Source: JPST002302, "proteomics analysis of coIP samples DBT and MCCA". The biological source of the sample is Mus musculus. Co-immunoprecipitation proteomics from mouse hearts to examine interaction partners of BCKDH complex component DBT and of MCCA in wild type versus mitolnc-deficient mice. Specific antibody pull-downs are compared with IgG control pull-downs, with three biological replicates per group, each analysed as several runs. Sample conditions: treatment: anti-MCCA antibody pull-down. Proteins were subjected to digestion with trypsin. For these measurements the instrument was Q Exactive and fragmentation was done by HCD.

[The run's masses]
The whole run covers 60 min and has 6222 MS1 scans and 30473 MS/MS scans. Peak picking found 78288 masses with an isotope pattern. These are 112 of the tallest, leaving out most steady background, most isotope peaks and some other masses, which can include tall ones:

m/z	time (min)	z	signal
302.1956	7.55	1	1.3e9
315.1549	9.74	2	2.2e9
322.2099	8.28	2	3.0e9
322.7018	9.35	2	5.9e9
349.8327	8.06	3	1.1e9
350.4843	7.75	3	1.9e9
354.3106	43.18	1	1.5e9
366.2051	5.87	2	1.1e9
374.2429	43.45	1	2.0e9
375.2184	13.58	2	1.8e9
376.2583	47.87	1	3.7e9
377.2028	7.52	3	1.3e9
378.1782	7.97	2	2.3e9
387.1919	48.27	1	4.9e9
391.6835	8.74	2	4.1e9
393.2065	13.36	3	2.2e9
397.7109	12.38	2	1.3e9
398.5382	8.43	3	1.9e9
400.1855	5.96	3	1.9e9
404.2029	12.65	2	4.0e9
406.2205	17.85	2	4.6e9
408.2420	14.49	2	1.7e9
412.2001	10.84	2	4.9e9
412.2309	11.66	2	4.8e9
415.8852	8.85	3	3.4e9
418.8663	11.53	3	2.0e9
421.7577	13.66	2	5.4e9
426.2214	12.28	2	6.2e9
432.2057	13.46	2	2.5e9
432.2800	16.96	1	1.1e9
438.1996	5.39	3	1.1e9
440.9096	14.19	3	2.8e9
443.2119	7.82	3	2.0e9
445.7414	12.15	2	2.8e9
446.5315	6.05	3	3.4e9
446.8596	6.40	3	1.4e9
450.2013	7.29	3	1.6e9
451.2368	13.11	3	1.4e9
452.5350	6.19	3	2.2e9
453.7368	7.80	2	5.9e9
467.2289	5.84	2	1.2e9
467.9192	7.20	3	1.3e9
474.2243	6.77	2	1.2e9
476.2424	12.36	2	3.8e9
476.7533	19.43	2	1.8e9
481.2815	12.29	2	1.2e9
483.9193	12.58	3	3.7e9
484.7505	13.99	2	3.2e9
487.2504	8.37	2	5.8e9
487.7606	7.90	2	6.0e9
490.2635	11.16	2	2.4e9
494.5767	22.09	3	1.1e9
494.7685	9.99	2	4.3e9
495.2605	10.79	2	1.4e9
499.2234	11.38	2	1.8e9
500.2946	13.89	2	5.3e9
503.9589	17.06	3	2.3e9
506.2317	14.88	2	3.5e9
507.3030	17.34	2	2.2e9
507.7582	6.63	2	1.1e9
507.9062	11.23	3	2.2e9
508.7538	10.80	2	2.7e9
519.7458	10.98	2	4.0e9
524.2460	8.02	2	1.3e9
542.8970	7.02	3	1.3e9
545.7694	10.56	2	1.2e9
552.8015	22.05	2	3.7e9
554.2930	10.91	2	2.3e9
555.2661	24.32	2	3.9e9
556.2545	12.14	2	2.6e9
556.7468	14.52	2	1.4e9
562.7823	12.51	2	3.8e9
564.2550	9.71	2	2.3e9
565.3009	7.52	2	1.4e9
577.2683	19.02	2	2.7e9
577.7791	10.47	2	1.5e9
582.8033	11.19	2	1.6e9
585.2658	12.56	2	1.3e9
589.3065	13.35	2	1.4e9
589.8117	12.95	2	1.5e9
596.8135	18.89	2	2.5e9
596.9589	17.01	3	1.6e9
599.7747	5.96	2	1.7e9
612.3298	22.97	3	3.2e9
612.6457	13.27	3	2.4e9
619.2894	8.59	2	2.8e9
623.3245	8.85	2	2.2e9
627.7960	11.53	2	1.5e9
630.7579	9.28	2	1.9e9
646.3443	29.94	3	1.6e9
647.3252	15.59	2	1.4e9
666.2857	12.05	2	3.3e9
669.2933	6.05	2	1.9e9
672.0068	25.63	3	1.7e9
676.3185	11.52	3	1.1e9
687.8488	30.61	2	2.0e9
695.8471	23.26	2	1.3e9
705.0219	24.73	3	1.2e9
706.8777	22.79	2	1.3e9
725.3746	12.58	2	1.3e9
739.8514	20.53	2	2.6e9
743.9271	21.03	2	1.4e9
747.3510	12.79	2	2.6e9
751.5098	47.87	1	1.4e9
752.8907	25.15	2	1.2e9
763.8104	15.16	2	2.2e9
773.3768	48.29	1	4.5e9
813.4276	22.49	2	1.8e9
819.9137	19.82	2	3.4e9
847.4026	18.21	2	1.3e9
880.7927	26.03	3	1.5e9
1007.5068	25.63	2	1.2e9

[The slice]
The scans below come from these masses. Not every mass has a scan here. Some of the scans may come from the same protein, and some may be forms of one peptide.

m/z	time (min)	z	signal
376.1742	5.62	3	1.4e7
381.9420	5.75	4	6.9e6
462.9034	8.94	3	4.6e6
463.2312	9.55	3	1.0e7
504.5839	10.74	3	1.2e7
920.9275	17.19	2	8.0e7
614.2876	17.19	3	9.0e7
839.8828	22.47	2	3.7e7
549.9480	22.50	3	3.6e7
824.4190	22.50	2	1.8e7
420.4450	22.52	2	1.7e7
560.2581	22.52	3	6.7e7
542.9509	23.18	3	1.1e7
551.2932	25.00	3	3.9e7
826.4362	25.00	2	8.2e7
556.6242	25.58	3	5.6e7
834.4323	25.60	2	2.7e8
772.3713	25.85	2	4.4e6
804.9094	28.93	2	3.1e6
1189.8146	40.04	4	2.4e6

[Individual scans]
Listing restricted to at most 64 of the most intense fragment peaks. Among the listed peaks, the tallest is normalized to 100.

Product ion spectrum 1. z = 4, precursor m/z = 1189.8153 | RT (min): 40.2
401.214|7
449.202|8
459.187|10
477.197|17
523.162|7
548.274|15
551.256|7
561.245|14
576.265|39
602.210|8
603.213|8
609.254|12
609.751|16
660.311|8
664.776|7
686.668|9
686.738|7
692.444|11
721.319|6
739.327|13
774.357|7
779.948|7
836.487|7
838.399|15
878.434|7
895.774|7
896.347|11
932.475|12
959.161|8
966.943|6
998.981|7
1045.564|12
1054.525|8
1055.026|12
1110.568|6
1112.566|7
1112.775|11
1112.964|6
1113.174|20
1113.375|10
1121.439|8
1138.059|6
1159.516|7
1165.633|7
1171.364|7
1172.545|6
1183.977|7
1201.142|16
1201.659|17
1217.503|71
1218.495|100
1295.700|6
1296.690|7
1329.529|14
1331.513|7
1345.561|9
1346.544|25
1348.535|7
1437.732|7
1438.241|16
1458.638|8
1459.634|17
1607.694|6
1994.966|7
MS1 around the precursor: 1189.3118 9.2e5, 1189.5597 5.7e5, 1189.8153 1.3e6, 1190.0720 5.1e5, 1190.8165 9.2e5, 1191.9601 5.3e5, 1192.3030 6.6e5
Peaks accounted for: none made
Peptide matches: no peptide assigned

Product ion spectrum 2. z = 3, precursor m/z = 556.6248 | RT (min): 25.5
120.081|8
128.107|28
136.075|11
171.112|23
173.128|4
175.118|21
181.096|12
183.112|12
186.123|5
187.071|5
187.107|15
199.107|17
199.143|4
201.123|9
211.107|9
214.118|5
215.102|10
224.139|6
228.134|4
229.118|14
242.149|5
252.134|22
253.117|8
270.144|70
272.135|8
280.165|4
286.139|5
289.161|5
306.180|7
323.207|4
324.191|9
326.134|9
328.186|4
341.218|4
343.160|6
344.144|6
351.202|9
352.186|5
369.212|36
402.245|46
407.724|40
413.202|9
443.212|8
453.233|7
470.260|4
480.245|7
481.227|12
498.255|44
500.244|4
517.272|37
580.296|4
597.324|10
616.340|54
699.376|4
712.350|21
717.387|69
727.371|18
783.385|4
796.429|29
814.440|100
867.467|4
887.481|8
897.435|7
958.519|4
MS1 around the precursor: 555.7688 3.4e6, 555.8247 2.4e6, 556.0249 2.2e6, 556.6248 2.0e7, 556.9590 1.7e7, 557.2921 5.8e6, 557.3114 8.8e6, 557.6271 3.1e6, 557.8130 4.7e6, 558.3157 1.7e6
Peaks accounted for:
m/z 128.107: a(1)
m/z 171.112: PT-28 internal
m/z 173.128: TV-28 internal
m/z 175.118: y(1)
m/z 181.096: PT-18 internal
m/z 183.112: TV-18 internal
m/z 186.123: NV-28 internal
m/z 187.071: DA internal
m/z 187.107: VD-28 internal
m/z 199.107: PT internal
m/z 201.123: TV internal
m/z 211.107: VE-18 internal
m/z 214.118: NV internal
m/z 215.102: VD internal
m/z 228.134: LN internal
m/z 229.118: VE internal
m/z 242.149: a(2)
m/z 252.134: b(2)-18
m/z 253.117: b(2)-17
m/z 270.144: b(2)
m/z 272.135: y(2)-17
m/z 286.139: VDA internal
m/z 289.161: y(2)
m/z 326.134: EVD-18 internal
m/z 328.186: VEV internal
m/z 341.218: a(3)
m/z 343.160: NVE internal
m/z 344.144: EVD internal
m/z 351.202: b(3)-18
m/z 352.186: b(3)-17
m/z 369.212: b(3)
m/z 402.245: y(3)
m/z 407.724: y(7)^2
m/z 413.202: PTVD internal
m/z 443.212: VEVD internal
m/z 470.260: a(4)
m/z 480.245: b(4)-18
m/z 481.227: b(4)-17
m/z 498.255: b(4)
m/z 500.244: y(4)-17
m/z 517.272: y(4)
m/z 580.296: b(5)-17
m/z 597.324: b(5)
m/z 616.340: y(5)
m/z 699.376: y(6)-18
m/z 712.350: b(6)
m/z 717.387: y(6)
m/z 783.385: b(7)
m/z 796.429: y(7)-18
m/z 814.440: y(7)
m/z 867.467: y(8)-18
Peptide matches:
1. [Acetyl]-LNVEVDAAPTVDLNR	85%

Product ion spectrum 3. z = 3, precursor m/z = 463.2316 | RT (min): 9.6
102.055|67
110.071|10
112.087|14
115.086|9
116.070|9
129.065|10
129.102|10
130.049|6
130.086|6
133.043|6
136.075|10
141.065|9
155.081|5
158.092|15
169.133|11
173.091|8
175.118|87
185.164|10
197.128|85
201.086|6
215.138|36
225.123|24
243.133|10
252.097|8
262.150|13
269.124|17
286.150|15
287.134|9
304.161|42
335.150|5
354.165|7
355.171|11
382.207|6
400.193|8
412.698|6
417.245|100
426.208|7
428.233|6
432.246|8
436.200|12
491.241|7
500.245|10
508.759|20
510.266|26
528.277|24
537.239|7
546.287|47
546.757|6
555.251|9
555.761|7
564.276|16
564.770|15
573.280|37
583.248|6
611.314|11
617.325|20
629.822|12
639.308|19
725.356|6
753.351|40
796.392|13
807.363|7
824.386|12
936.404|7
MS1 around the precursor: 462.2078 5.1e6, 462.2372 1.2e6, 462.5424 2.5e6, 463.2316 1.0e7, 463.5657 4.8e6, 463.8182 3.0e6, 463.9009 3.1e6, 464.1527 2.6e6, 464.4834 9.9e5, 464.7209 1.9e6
Peaks accounted for:
m/z 102.055: a(1)
m/z 112.087: Imm-R-17
m/z 158.092: y(1)-17
m/z 173.091: AE-28 internal
m/z 175.118: y(1)
m/z 201.086: AE internal
m/z 215.138: a(2)
m/z 225.123: b(2)-18
m/z 243.133: b(2)
m/z 286.150: y(2)-18
m/z 287.134: y(2)-17
m/z 304.161: y(2)
m/z 354.165: b(3)-18
m/z 400.193: REN internal
m/z 412.698: b(7)-18^2
m/z 417.245: y(3)
m/z 500.245: y(8)-17^2
m/z 508.759: y(8)^2
m/z 510.266: b(4)-18
m/z 528.277: b(4)
m/z 546.287: y(4)
m/z 564.276: y(9)-18^2
m/z 564.770: y(9)-17^2
m/z 573.280: y(9)^2
m/z 617.325: y(5)
m/z 629.822: y(10)^2
m/z 639.308: b(5)-18
m/z 753.351: b(6)-18
m/z 824.386: b(7)-18
Peptide matches:
1. Q[Deamidated]LERENAELER	99%

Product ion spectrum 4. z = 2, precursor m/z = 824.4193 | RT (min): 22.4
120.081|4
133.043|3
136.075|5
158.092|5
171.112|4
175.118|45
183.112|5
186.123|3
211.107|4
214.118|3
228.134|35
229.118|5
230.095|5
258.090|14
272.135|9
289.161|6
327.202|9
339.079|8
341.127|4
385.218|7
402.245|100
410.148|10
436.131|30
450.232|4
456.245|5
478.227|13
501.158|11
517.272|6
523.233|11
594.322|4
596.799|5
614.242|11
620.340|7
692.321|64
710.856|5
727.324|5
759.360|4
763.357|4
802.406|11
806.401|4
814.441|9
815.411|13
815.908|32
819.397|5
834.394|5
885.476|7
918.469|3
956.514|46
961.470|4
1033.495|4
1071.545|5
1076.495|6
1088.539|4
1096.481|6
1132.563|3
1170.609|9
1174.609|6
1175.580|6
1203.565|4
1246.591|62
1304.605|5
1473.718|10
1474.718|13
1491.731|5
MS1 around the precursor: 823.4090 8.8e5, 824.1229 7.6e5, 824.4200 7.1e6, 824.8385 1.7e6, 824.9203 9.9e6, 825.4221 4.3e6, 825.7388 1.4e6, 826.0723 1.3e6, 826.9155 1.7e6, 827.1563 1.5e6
Relative to scan 2, the neutral mass is about 20.03 Da lighter. Recurring here: that scan's y(1), y(2), y(3), y(4) and y(7). Shifted by that mass: that scan's b(4) to 478.227, b(6) to 692.321, b(7) to 763.357.
Peaks accounted for:
m/z 158.092: y(1)-17
m/z 175.118: y(1)
m/z 186.123: NV-28 internal
m/z 211.107: b(2)-17
m/z 214.118: NV internal
m/z 228.134: b(2)
m/z 229.118: DL internal
m/z 272.135: y(2)-17
m/z 289.161: y(2)
m/z 327.202: b(3)
m/z 385.218: y(3)-17
m/z 402.245: y(3)
m/z 450.232: a(4)
m/z 478.227: b(4)
m/z 517.272: y(4)
m/z 692.321: b(6)
m/z 710.856: y(13)^2
m/z 759.360: y(14)-17^2
m/z 763.357: b(7)
m/z 806.401: a(8)
m/z 814.441: y(7)
m/z 815.411: parent-18^2
m/z 815.908: parent-17^2
m/z 834.394: b(8)
m/z 885.476: y(8)
m/z 956.514: y(9)
m/z 1071.545: y(10)
m/z 1170.609: y(11)
m/z 1246.591: b(12)
m/z 1304.605: y(12)-17
m/z 1473.718: b(14)
m/z 1474.718: b(14) iso1
Peptide matches:
1. LNVEVDAAPTVDLNR with a sodium ion in place of a proton (+21.982 Da) (unlocalised)	90%

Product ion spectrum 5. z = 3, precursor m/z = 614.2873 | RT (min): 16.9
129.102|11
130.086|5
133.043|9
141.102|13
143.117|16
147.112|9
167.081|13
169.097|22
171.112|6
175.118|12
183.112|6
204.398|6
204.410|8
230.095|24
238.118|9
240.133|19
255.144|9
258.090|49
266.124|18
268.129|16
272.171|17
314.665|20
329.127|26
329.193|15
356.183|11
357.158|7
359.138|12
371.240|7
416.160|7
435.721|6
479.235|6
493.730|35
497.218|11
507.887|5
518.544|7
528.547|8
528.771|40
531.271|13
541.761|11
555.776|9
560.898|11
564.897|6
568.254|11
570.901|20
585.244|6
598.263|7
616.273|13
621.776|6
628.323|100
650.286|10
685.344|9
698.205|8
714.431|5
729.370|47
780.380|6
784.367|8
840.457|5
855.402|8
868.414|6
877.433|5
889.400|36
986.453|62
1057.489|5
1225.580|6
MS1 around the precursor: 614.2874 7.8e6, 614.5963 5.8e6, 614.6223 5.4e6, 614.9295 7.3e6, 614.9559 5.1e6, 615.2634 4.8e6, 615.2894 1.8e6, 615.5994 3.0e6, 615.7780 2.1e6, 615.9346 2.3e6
Peaks accounted for:
m/z 133.043: Imm-C(cam)
m/z 141.102: AP-28 internal
m/z 169.097: AP internal
m/z 175.118: y(1)
m/z 183.112: b(2)-18
m/z 230.095: PC[Carbamidomethyl]-28 internal
m/z 240.133: APA internal
m/z 255.144: y(2)-17
m/z 258.090: PC[Carbamidomethyl] internal
m/z 272.171: y(2)
m/z 314.665: y(5)^2
m/z 329.127: PC[Carbamidomethyl]A internal
m/z 356.183: y(6)-18^2
m/z 357.158: PC[Carbamidomethyl]V internal
m/z 359.138: PC[Carbamidomethyl]T internal
m/z 371.240: y(3)
m/z 416.160: SPC[Carbamidomethyl]A internal
m/z 493.730: y(8)^2
m/z 497.218: PC[Carbamidomethyl]APA internal
m/z 531.271: y(4)
m/z 568.254: PC[Carbamidomethyl]APAA internal
m/z 598.263: b(6)-18
m/z 616.273: b(6)
m/z 628.323: y(5)
m/z 729.370: y(6)
m/z 784.367: b(8)
m/z 855.402: b(9)
m/z 889.400: y(7)
m/z 986.453: y(8)
m/z 1057.489: y(9)
m/z 1225.580: y(11)
Peptide matches:
1. ISSPC[Carbamidomethyl]APAAPC[Carbamidomethyl]TPC[Carbamidomethyl]VPR	99%

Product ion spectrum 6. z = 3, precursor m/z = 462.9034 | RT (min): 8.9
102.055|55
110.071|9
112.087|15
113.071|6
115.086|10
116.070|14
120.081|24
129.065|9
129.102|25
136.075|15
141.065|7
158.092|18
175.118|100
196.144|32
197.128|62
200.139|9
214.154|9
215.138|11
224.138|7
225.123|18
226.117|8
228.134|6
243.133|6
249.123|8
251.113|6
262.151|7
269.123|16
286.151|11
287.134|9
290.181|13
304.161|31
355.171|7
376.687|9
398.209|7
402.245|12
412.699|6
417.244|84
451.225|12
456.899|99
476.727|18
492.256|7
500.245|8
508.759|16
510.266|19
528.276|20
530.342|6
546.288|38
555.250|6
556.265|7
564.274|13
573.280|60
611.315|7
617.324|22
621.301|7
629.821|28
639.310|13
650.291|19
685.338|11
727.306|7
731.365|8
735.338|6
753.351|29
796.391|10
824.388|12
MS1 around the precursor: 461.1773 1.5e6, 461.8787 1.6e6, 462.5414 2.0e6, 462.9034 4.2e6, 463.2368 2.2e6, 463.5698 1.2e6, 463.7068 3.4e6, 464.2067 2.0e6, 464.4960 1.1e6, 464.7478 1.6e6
Compared with scan 3, the neutral mass is about 0.98 Da lighter. Recurring here: scan 3's y(1), y(2), y(3), y(4), y(5), y(8)^2, y(9)^2 and y(10)^2.
Peaks accounted for:
m/z 102.055: Imm-E
m/z 112.087: Imm-R-17
m/z 158.092: y(1)-17
m/z 175.118: y(1)
m/z 214.154: a(2)
m/z 215.138: LE-28 internal
m/z 224.138: b(2)-18
m/z 225.123: b(2)-17
m/z 243.133: LE internal
m/z 286.151: y(2)-18
m/z 287.134: y(2)-17
m/z 304.161: y(2)
m/z 376.687: b(6)-18^2
m/z 412.699: b(7)-17^2
m/z 417.244: y(3)
m/z 456.899: parent-18^3
m/z 476.727: b(8)-18^2
m/z 500.245: y(8)-17^2
m/z 508.759: y(8)^2
m/z 510.266: b(4)-17
m/z 528.276: y(4)-18
m/z 546.288: y(4)
m/z 564.274: y(9)-18^2
m/z 573.280: y(9)^2
m/z 617.324: y(5)
m/z 629.821: y(10)^2
m/z 639.310: b(5)-17
m/z 731.365: y(6)
m/z 753.351: b(6)-17
m/z 824.388: b(7)-17
Peptide matches:
1. QLERENAELER	99%

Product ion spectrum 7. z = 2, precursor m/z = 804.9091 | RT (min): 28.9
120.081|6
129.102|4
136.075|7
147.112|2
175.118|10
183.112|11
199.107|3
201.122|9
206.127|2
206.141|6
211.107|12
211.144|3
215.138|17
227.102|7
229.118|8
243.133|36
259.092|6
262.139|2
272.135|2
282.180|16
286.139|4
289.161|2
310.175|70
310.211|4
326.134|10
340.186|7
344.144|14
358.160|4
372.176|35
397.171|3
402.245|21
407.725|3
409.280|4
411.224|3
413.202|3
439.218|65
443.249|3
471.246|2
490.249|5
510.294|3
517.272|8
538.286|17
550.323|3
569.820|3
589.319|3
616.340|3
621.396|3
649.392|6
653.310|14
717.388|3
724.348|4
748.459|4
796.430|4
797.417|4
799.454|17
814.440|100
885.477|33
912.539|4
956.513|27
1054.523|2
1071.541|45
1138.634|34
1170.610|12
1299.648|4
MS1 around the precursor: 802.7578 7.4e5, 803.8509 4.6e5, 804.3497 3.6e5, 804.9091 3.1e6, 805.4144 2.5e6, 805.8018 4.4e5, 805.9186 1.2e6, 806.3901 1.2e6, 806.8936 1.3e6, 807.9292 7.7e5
Peaks accounted for:
m/z 175.118: y(1)
m/z 183.112: a(2)
m/z 199.107: PT internal
m/z 201.122: TV internal
m/z 211.107: b(2)
m/z 229.118: VE internal
m/z 272.135: y(2)-17
m/z 282.180: a(3)
m/z 286.139: VDA internal
m/z 289.161: y(2)
m/z 310.175: b(3)
m/z 326.134: N[Ammonia-loss]VE internal
m/z 344.144: EVD internal
m/z 402.245: y(3)
m/z 407.725: y(7)^2
m/z 411.224: a(4)
m/z 413.202: PTVD internal
m/z 439.218: b(4)
m/z 510.294: a(5)
m/z 517.272: y(4)
m/z 538.286: b(5)
m/z 616.340: y(5)
m/z 653.310: b(6)
m/z 717.388: y(6)
m/z 724.348: b(7)
m/z 796.430: y(7)-18
m/z 797.417: y(7)-17
m/z 814.440: y(7)
m/z 885.477: y(8)
m/z 956.513: y(9)
m/z 1054.523: y(10)-17
m/z 1071.541: y(10)
m/z 1170.610: y(11)
m/z 1299.648: y(12)
Peptide matches:
1. LN[Ammonia-loss]VEVDAAPTVDLNR	40%

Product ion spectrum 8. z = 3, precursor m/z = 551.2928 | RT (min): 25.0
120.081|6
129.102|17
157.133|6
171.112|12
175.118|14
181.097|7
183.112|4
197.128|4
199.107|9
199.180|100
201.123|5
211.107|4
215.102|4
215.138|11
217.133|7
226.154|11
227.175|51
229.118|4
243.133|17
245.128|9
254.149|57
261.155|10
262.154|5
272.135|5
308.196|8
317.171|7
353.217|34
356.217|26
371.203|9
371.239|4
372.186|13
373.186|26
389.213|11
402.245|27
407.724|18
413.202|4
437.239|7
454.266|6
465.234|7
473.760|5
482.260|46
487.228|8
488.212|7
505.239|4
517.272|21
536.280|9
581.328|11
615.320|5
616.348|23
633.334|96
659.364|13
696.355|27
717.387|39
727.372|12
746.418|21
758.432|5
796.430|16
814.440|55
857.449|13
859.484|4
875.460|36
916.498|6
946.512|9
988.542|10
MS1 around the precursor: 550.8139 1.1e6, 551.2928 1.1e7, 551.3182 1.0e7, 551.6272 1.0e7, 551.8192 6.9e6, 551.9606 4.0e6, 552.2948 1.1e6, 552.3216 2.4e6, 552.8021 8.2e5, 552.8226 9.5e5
Relative to scan 4, the neutral mass is about 4.03 Da heavier. The peaks in common include that scan's y(1), y(3), y(4) and y(7). Shifted by that mass: scan 4's b(4) to 482.260, b(6) to 696.355.
Peaks accounted for:
m/z 175.118: y(1)
m/z 226.154: a(2)
m/z 254.149: b(2)
m/z 272.135: y(2)-17
m/z 353.217: b(3)
m/z 402.245: y(3)
m/z 407.724: y(7)^2
m/z 413.202: PTVD internal
m/z 454.266: a(4)
m/z 465.234: b(4)-17
m/z 482.260: b(4)
m/z 517.272: y(4)
m/z 581.328: b(5)
m/z 696.355: b(6)
m/z 717.387: y(6)
m/z 796.430: y(7)-18
m/z 814.440: y(7)
Peptide matches:
1. [Delta:H(2)C(2)]-LNVEVDAAPTVDLNR	90%

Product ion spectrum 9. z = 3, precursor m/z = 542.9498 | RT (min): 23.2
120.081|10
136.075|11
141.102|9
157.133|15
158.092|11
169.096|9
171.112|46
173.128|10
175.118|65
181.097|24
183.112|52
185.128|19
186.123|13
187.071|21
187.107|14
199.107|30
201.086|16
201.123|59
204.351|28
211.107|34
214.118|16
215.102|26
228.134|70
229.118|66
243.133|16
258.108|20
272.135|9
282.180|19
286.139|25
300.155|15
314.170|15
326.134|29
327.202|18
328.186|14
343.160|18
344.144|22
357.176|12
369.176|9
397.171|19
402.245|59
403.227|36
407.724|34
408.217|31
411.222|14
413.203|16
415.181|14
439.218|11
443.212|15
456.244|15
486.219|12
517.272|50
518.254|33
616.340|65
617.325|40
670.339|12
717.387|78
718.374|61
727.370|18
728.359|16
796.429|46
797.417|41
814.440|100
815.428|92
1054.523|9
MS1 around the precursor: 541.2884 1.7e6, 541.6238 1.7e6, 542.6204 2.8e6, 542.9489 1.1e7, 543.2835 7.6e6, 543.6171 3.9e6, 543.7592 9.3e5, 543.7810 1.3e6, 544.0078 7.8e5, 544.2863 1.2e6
Peaks accounted for:
m/z 158.092: y(1)-17
m/z 175.118: y(1)
m/z 211.107: b(2)-17
m/z 228.134: b(2)
m/z 258.108: DAA internal
m/z 272.135: y(2)-17
m/z 286.139: VDA internal
m/z 326.134: EVD-18 internal
m/z 327.202: b(3)
m/z 328.186: VEV internal
m/z 343.160: NVE internal
m/z 344.144: EVD internal
m/z 357.176: VDAA internal
m/z 402.245: y(3)
m/z 407.724: y(7)^2
m/z 413.203: PTVD internal
m/z 415.181: EVDA internal
m/z 439.218: b(4)-17
m/z 443.212: VEVD internal
m/z 456.244: b(4)
m/z 517.272: y(4)
m/z 616.340: y(5)
m/z 670.339: b(6)
m/z 717.387: y(6)
m/z 796.429: y(7)-18
m/z 797.417: y(7)-17
m/z 814.440: y(7)
m/z 1054.523: y(10)-17
Peptide matches:
1. LNVEVDAAPTVDLNR picked at isotope +1	50%

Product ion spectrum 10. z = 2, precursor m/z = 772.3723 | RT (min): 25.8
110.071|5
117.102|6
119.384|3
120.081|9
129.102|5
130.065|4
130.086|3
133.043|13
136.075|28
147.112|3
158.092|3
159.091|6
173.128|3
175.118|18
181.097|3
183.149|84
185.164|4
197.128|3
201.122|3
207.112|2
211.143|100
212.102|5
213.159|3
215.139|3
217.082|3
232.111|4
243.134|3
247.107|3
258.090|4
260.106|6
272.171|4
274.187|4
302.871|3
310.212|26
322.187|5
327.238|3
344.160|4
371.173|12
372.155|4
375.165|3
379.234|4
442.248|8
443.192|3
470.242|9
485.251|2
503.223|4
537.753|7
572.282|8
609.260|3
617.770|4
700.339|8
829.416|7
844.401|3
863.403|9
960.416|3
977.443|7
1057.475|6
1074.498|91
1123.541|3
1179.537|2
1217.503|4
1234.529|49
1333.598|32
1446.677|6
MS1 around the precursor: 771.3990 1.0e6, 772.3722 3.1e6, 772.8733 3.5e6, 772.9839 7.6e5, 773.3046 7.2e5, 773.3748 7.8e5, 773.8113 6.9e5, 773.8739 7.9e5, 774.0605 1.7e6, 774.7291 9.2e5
Peaks accounted for:
m/z 120.081: Imm-F
m/z 133.043: Imm-C(cam)
m/z 136.075: Imm-Y
m/z 158.092: y(1)-17
m/z 175.118: y(1)
m/z 183.149: a(2)
m/z 185.164: LV-28 internal
m/z 211.143: b(2)
m/z 212.102: PN internal
m/z 213.159: LV internal
m/z 232.111: VC[Carbamidomethyl]-28 internal
m/z 258.090: C[Carbamidomethyl]P internal
m/z 260.106: VC[Carbamidomethyl] internal
m/z 310.212: b(3)
m/z 322.187: y(2)
m/z 375.165: PNY internal
m/z 442.248: a(4)
m/z 470.242: b(4)
m/z 485.251: y(3)
m/z 503.223: PNYQ internal
m/z 537.753: y(8)^2
m/z 572.282: y(4)
m/z 609.260: y(9)-17^2
m/z 617.770: y(9)^2
m/z 700.339: y(5)
m/z 844.401: b(7)
m/z 863.403: y(6)
m/z 960.416: y(7)-17
m/z 977.443: y(7)
m/z 1057.475: y(8)-17
m/z 1074.498: y(8)
m/z 1217.503: y(9)-17
m/z 1234.529: y(9)
m/z 1333.598: y(10)
m/z 1446.677: y(11)
Peptide matches:
1. PLVC[Carbamidomethyl]PNYQSYFR	99%

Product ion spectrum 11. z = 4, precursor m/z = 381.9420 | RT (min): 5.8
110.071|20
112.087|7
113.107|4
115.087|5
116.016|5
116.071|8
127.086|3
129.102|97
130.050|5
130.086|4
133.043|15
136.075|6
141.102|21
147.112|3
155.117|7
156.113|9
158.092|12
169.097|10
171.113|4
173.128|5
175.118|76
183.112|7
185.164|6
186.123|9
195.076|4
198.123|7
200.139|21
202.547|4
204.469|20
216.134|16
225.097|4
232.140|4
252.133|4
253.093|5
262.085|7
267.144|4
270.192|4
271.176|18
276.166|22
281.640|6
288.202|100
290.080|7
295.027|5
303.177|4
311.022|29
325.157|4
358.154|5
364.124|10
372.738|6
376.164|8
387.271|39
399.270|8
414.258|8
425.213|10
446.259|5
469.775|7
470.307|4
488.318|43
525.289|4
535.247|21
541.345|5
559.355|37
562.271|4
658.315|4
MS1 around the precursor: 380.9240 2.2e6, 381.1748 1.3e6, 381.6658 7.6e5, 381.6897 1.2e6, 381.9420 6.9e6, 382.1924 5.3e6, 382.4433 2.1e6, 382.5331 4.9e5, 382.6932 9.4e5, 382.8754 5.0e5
Peaks accounted for:
m/z 112.087: Imm-R-17
m/z 133.043: Imm-C(cam)
m/z 158.092: y(1)-17
m/z 175.118: y(1)
m/z 198.123: b(2)-18
m/z 216.134: b(2)
m/z 262.085: C[Carbamidomethyl]E-28 internal
m/z 270.192: y(2)-18
m/z 271.176: y(2)-17
m/z 288.202: y(2)
m/z 290.080: C[Carbamidomethyl]E internal
m/z 358.154: b(3)-18
m/z 372.738: y(6)^2
m/z 376.164: b(3)
m/z 387.271: y(3)
m/z 414.258: y(7)-64^2
m/z 446.259: y(7)^2
m/z 470.307: y(4)-18
m/z 488.318: y(4)
m/z 541.345: y(5)-18
m/z 559.355: y(5)
Peptide matches:
1. SKC[Carbamidomethyl]EEM[Oxidation]K[Carbamidomethyl]ATVIR	90%

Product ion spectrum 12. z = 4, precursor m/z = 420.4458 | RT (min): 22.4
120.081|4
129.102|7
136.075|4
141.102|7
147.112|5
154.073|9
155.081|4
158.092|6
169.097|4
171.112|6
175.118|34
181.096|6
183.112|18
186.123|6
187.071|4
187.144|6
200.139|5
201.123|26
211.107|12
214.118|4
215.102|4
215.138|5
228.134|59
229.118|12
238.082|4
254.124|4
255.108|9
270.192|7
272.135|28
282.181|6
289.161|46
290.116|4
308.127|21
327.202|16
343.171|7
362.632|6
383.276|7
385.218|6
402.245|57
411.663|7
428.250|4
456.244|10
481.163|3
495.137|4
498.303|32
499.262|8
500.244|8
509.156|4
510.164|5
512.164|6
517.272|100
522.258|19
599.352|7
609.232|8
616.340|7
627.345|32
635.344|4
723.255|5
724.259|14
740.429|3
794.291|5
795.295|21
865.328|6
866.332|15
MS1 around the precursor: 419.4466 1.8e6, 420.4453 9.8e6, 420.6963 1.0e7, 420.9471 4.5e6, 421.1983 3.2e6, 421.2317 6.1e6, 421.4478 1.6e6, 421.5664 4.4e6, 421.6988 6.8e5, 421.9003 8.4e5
Relative to scan 2, this peptide measures about 10.90 Da heavier. The peaks in common include scan 2's y(1), y(2), y(3), y(4) and y(5). Shifted by that mass: that scan's b(6) to 723.255, b(7) to 794.291.
Peaks accounted for:
m/z 141.102: AP-28 internal
m/z 158.092: y(1)-17
m/z 169.097: AP internal
m/z 175.118: y(1)
m/z 183.112: TV-18 internal
m/z 186.123: NV-28 internal
m/z 200.139: a(2)
m/z 201.123: TV internal
m/z 211.107: b(2)-17
m/z 214.118: NV internal
m/z 215.102: VD internal
m/z 228.134: b(2)
m/z 229.118: VE internal
m/z 272.135: y(2)-17
m/z 289.161: y(2)
m/z 327.202: b(3)
m/z 385.218: y(3)-17
m/z 402.245: y(3)
m/z 428.250: a(4)
m/z 456.244: b(4)
m/z 499.262: y(4)-18
m/z 500.244: y(4)-17
m/z 517.272: y(4)
m/z 616.340: y(5)
m/z 723.255: b(6)
m/z 794.291: b(7)
m/z 865.328: b(8)
Peptide matches:
1. LNVEVDAAPTVDLNR plus an iron(III) ion in place of three protons (+52.911 Da), site not determined	90%

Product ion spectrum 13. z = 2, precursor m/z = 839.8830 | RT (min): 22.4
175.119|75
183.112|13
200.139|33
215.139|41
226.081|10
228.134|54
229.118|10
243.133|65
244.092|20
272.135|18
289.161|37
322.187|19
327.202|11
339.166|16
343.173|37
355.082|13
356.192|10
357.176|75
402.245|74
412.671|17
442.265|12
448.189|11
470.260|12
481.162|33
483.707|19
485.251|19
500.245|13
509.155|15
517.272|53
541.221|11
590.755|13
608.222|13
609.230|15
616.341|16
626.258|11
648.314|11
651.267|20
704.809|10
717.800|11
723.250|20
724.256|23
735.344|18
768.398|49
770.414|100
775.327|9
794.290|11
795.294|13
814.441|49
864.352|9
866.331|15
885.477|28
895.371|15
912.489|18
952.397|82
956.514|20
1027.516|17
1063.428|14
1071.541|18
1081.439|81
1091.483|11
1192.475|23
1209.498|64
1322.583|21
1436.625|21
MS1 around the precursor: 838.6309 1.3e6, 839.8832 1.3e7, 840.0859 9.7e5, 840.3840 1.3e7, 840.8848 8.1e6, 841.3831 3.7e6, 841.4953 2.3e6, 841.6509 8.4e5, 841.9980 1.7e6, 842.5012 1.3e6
Same neutral mass as scan 12, at another charge and at about the same time. A modification may sit on another residue here, which would move the fragments between the two sites. The peaks in common include that scan's b(3), b(6), b(7), y(1), y(2), y(3), y(4) and y(5).
Peaks accounted for:
m/z 175.119: y(1)
m/z 200.139: a(2)
m/z 228.134: b(2)
m/z 272.135: y(2)-17
m/z 289.161: y(2)
m/z 327.202: b(3)
m/z 402.245: y(3)
m/z 481.162: a(4)
m/z 500.245: y(4)-17
m/z 509.155: b(4)
m/z 517.272: y(4)
m/z 608.222: b(5)
m/z 616.341: y(5)
m/z 717.800: y(13)-17^2
m/z 723.250: b(6)
m/z 794.290: b(7)
m/z 814.441: y(7)
m/z 885.477: y(8)
m/z 956.514: y(9)
m/z 1063.428: b(10)
m/z 1071.541: y(10)
Peptide matches:
1. LNVEVDAAPTVDLNR and an iron(III) ion in place of three protons (+52.911 Da), position not fixed by the fragments	90%
Probably mixed in: IENLQEGC[Carbamidomethyl]SYYFR [z=2] - b(2) 243.133, y(2) 322.187, b(3) 357.176, b(4) 470.260, y(3) 485.251, y(4) 648.314, y(5) 735.344, y(6) 895.371, y(7) 952.397, y(8) 1081.439, y(9) 1209.498, y(10) 1322.583, y(11) 1436.625

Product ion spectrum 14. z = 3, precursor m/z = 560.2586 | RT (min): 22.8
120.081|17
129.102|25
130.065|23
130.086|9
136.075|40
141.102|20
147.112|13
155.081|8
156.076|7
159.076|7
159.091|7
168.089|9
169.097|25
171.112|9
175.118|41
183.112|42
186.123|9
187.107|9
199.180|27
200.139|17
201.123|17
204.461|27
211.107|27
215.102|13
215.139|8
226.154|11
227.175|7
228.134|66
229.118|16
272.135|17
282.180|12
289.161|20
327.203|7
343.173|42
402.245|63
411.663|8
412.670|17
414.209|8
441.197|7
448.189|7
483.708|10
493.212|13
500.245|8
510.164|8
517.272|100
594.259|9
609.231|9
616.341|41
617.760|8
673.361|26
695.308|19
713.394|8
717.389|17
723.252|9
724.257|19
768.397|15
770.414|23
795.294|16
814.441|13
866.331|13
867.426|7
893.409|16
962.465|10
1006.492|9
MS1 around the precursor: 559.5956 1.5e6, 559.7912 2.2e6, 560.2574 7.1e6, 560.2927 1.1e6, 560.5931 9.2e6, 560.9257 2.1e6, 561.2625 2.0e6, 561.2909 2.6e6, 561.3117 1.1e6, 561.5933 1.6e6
The same neutral mass as scan 12, in a different charge state and at about the same time. A modification may sit on another residue here, which would move the fragments between the two sites. Shared peaks include scan 12's b(2), b(3), b(6), y(1), y(2), y(3), y(4) and y(5).
Peaks accounted for:
m/z 175.118: y(1)
m/z 200.139: a(2)
m/z 211.107: b(2)-17
m/z 228.134: b(2)
m/z 272.135: y(2)-17
m/z 289.161: y(2)
m/z 327.203: b(3)
m/z 402.245: y(3)
m/z 500.245: y(4)-17
m/z 517.272: y(4)
m/z 616.341: y(5)
m/z 717.389: y(6)
m/z 723.252: b(6)
m/z 814.441: y(7)
Peptide matches:
1. LNVEVDAAPTVDLNR plus an iron(III) ion in place of three protons (+52.911 Da), site not determined	90%

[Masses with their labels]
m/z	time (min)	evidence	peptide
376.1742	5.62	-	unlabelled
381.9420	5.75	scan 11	SKC[Carbamidomethyl]EEM[Oxidation]K[Carbamidomethyl]ATVIR
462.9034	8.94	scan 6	QLERENAELER
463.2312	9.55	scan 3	Q[Deamidated]LERENAELER
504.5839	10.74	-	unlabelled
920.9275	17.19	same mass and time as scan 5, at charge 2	ISSPC[Carbamidomethyl]APAAPC[Carbamidomethyl]TPC[Carbamidomethyl]VPR
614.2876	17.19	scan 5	ISSPC[Carbamidomethyl]APAAPC[Carbamidomethyl]TPC[Carbamidomethyl]VPR
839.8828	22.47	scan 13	LNVEVDAAPTVDLNR and an iron(III) ion in place of three protons (+52.911 Da), position not fixed by the fragments
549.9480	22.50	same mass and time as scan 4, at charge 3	LNVEVDAAPTVDLNR, carrying a sodium ion in place of a proton (+21.982 Da) at an undetermined site
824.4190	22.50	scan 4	LNVEVDAAPTVDLNR with a sodium ion in place of a proton (+21.982 Da); the site is not settled
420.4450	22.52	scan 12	LNVEVDAAPTVDLNR plus an iron(III) ion in place of three protons (+52.911 Da), site not determined
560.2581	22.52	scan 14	LNVEVDAAPTVDLNR and an iron(III) ion in place of three protons (+52.911 Da), position not fixed by the fragments
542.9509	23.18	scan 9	LNVEVDAAPTVDLNR picked at isotope +1 (only a guess)
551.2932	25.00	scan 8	[Delta:H(2)C(2)]-LNVEVDAAPTVDLNR
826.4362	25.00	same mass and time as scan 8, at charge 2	[Delta:H(2)C(2)]-LNVEVDAAPTVDLNR
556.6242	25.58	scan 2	[Acetyl]-LNVEVDAAPTVDLNR
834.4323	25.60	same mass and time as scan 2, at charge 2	[Acetyl]-LNVEVDAAPTVDLNR
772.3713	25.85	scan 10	PLVC[Carbamidomethyl]PNYQSYFR
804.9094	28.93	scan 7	LN[Ammonia-loss]VEVDAAPTVDLNR (only a guess)
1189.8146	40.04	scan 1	unlabelled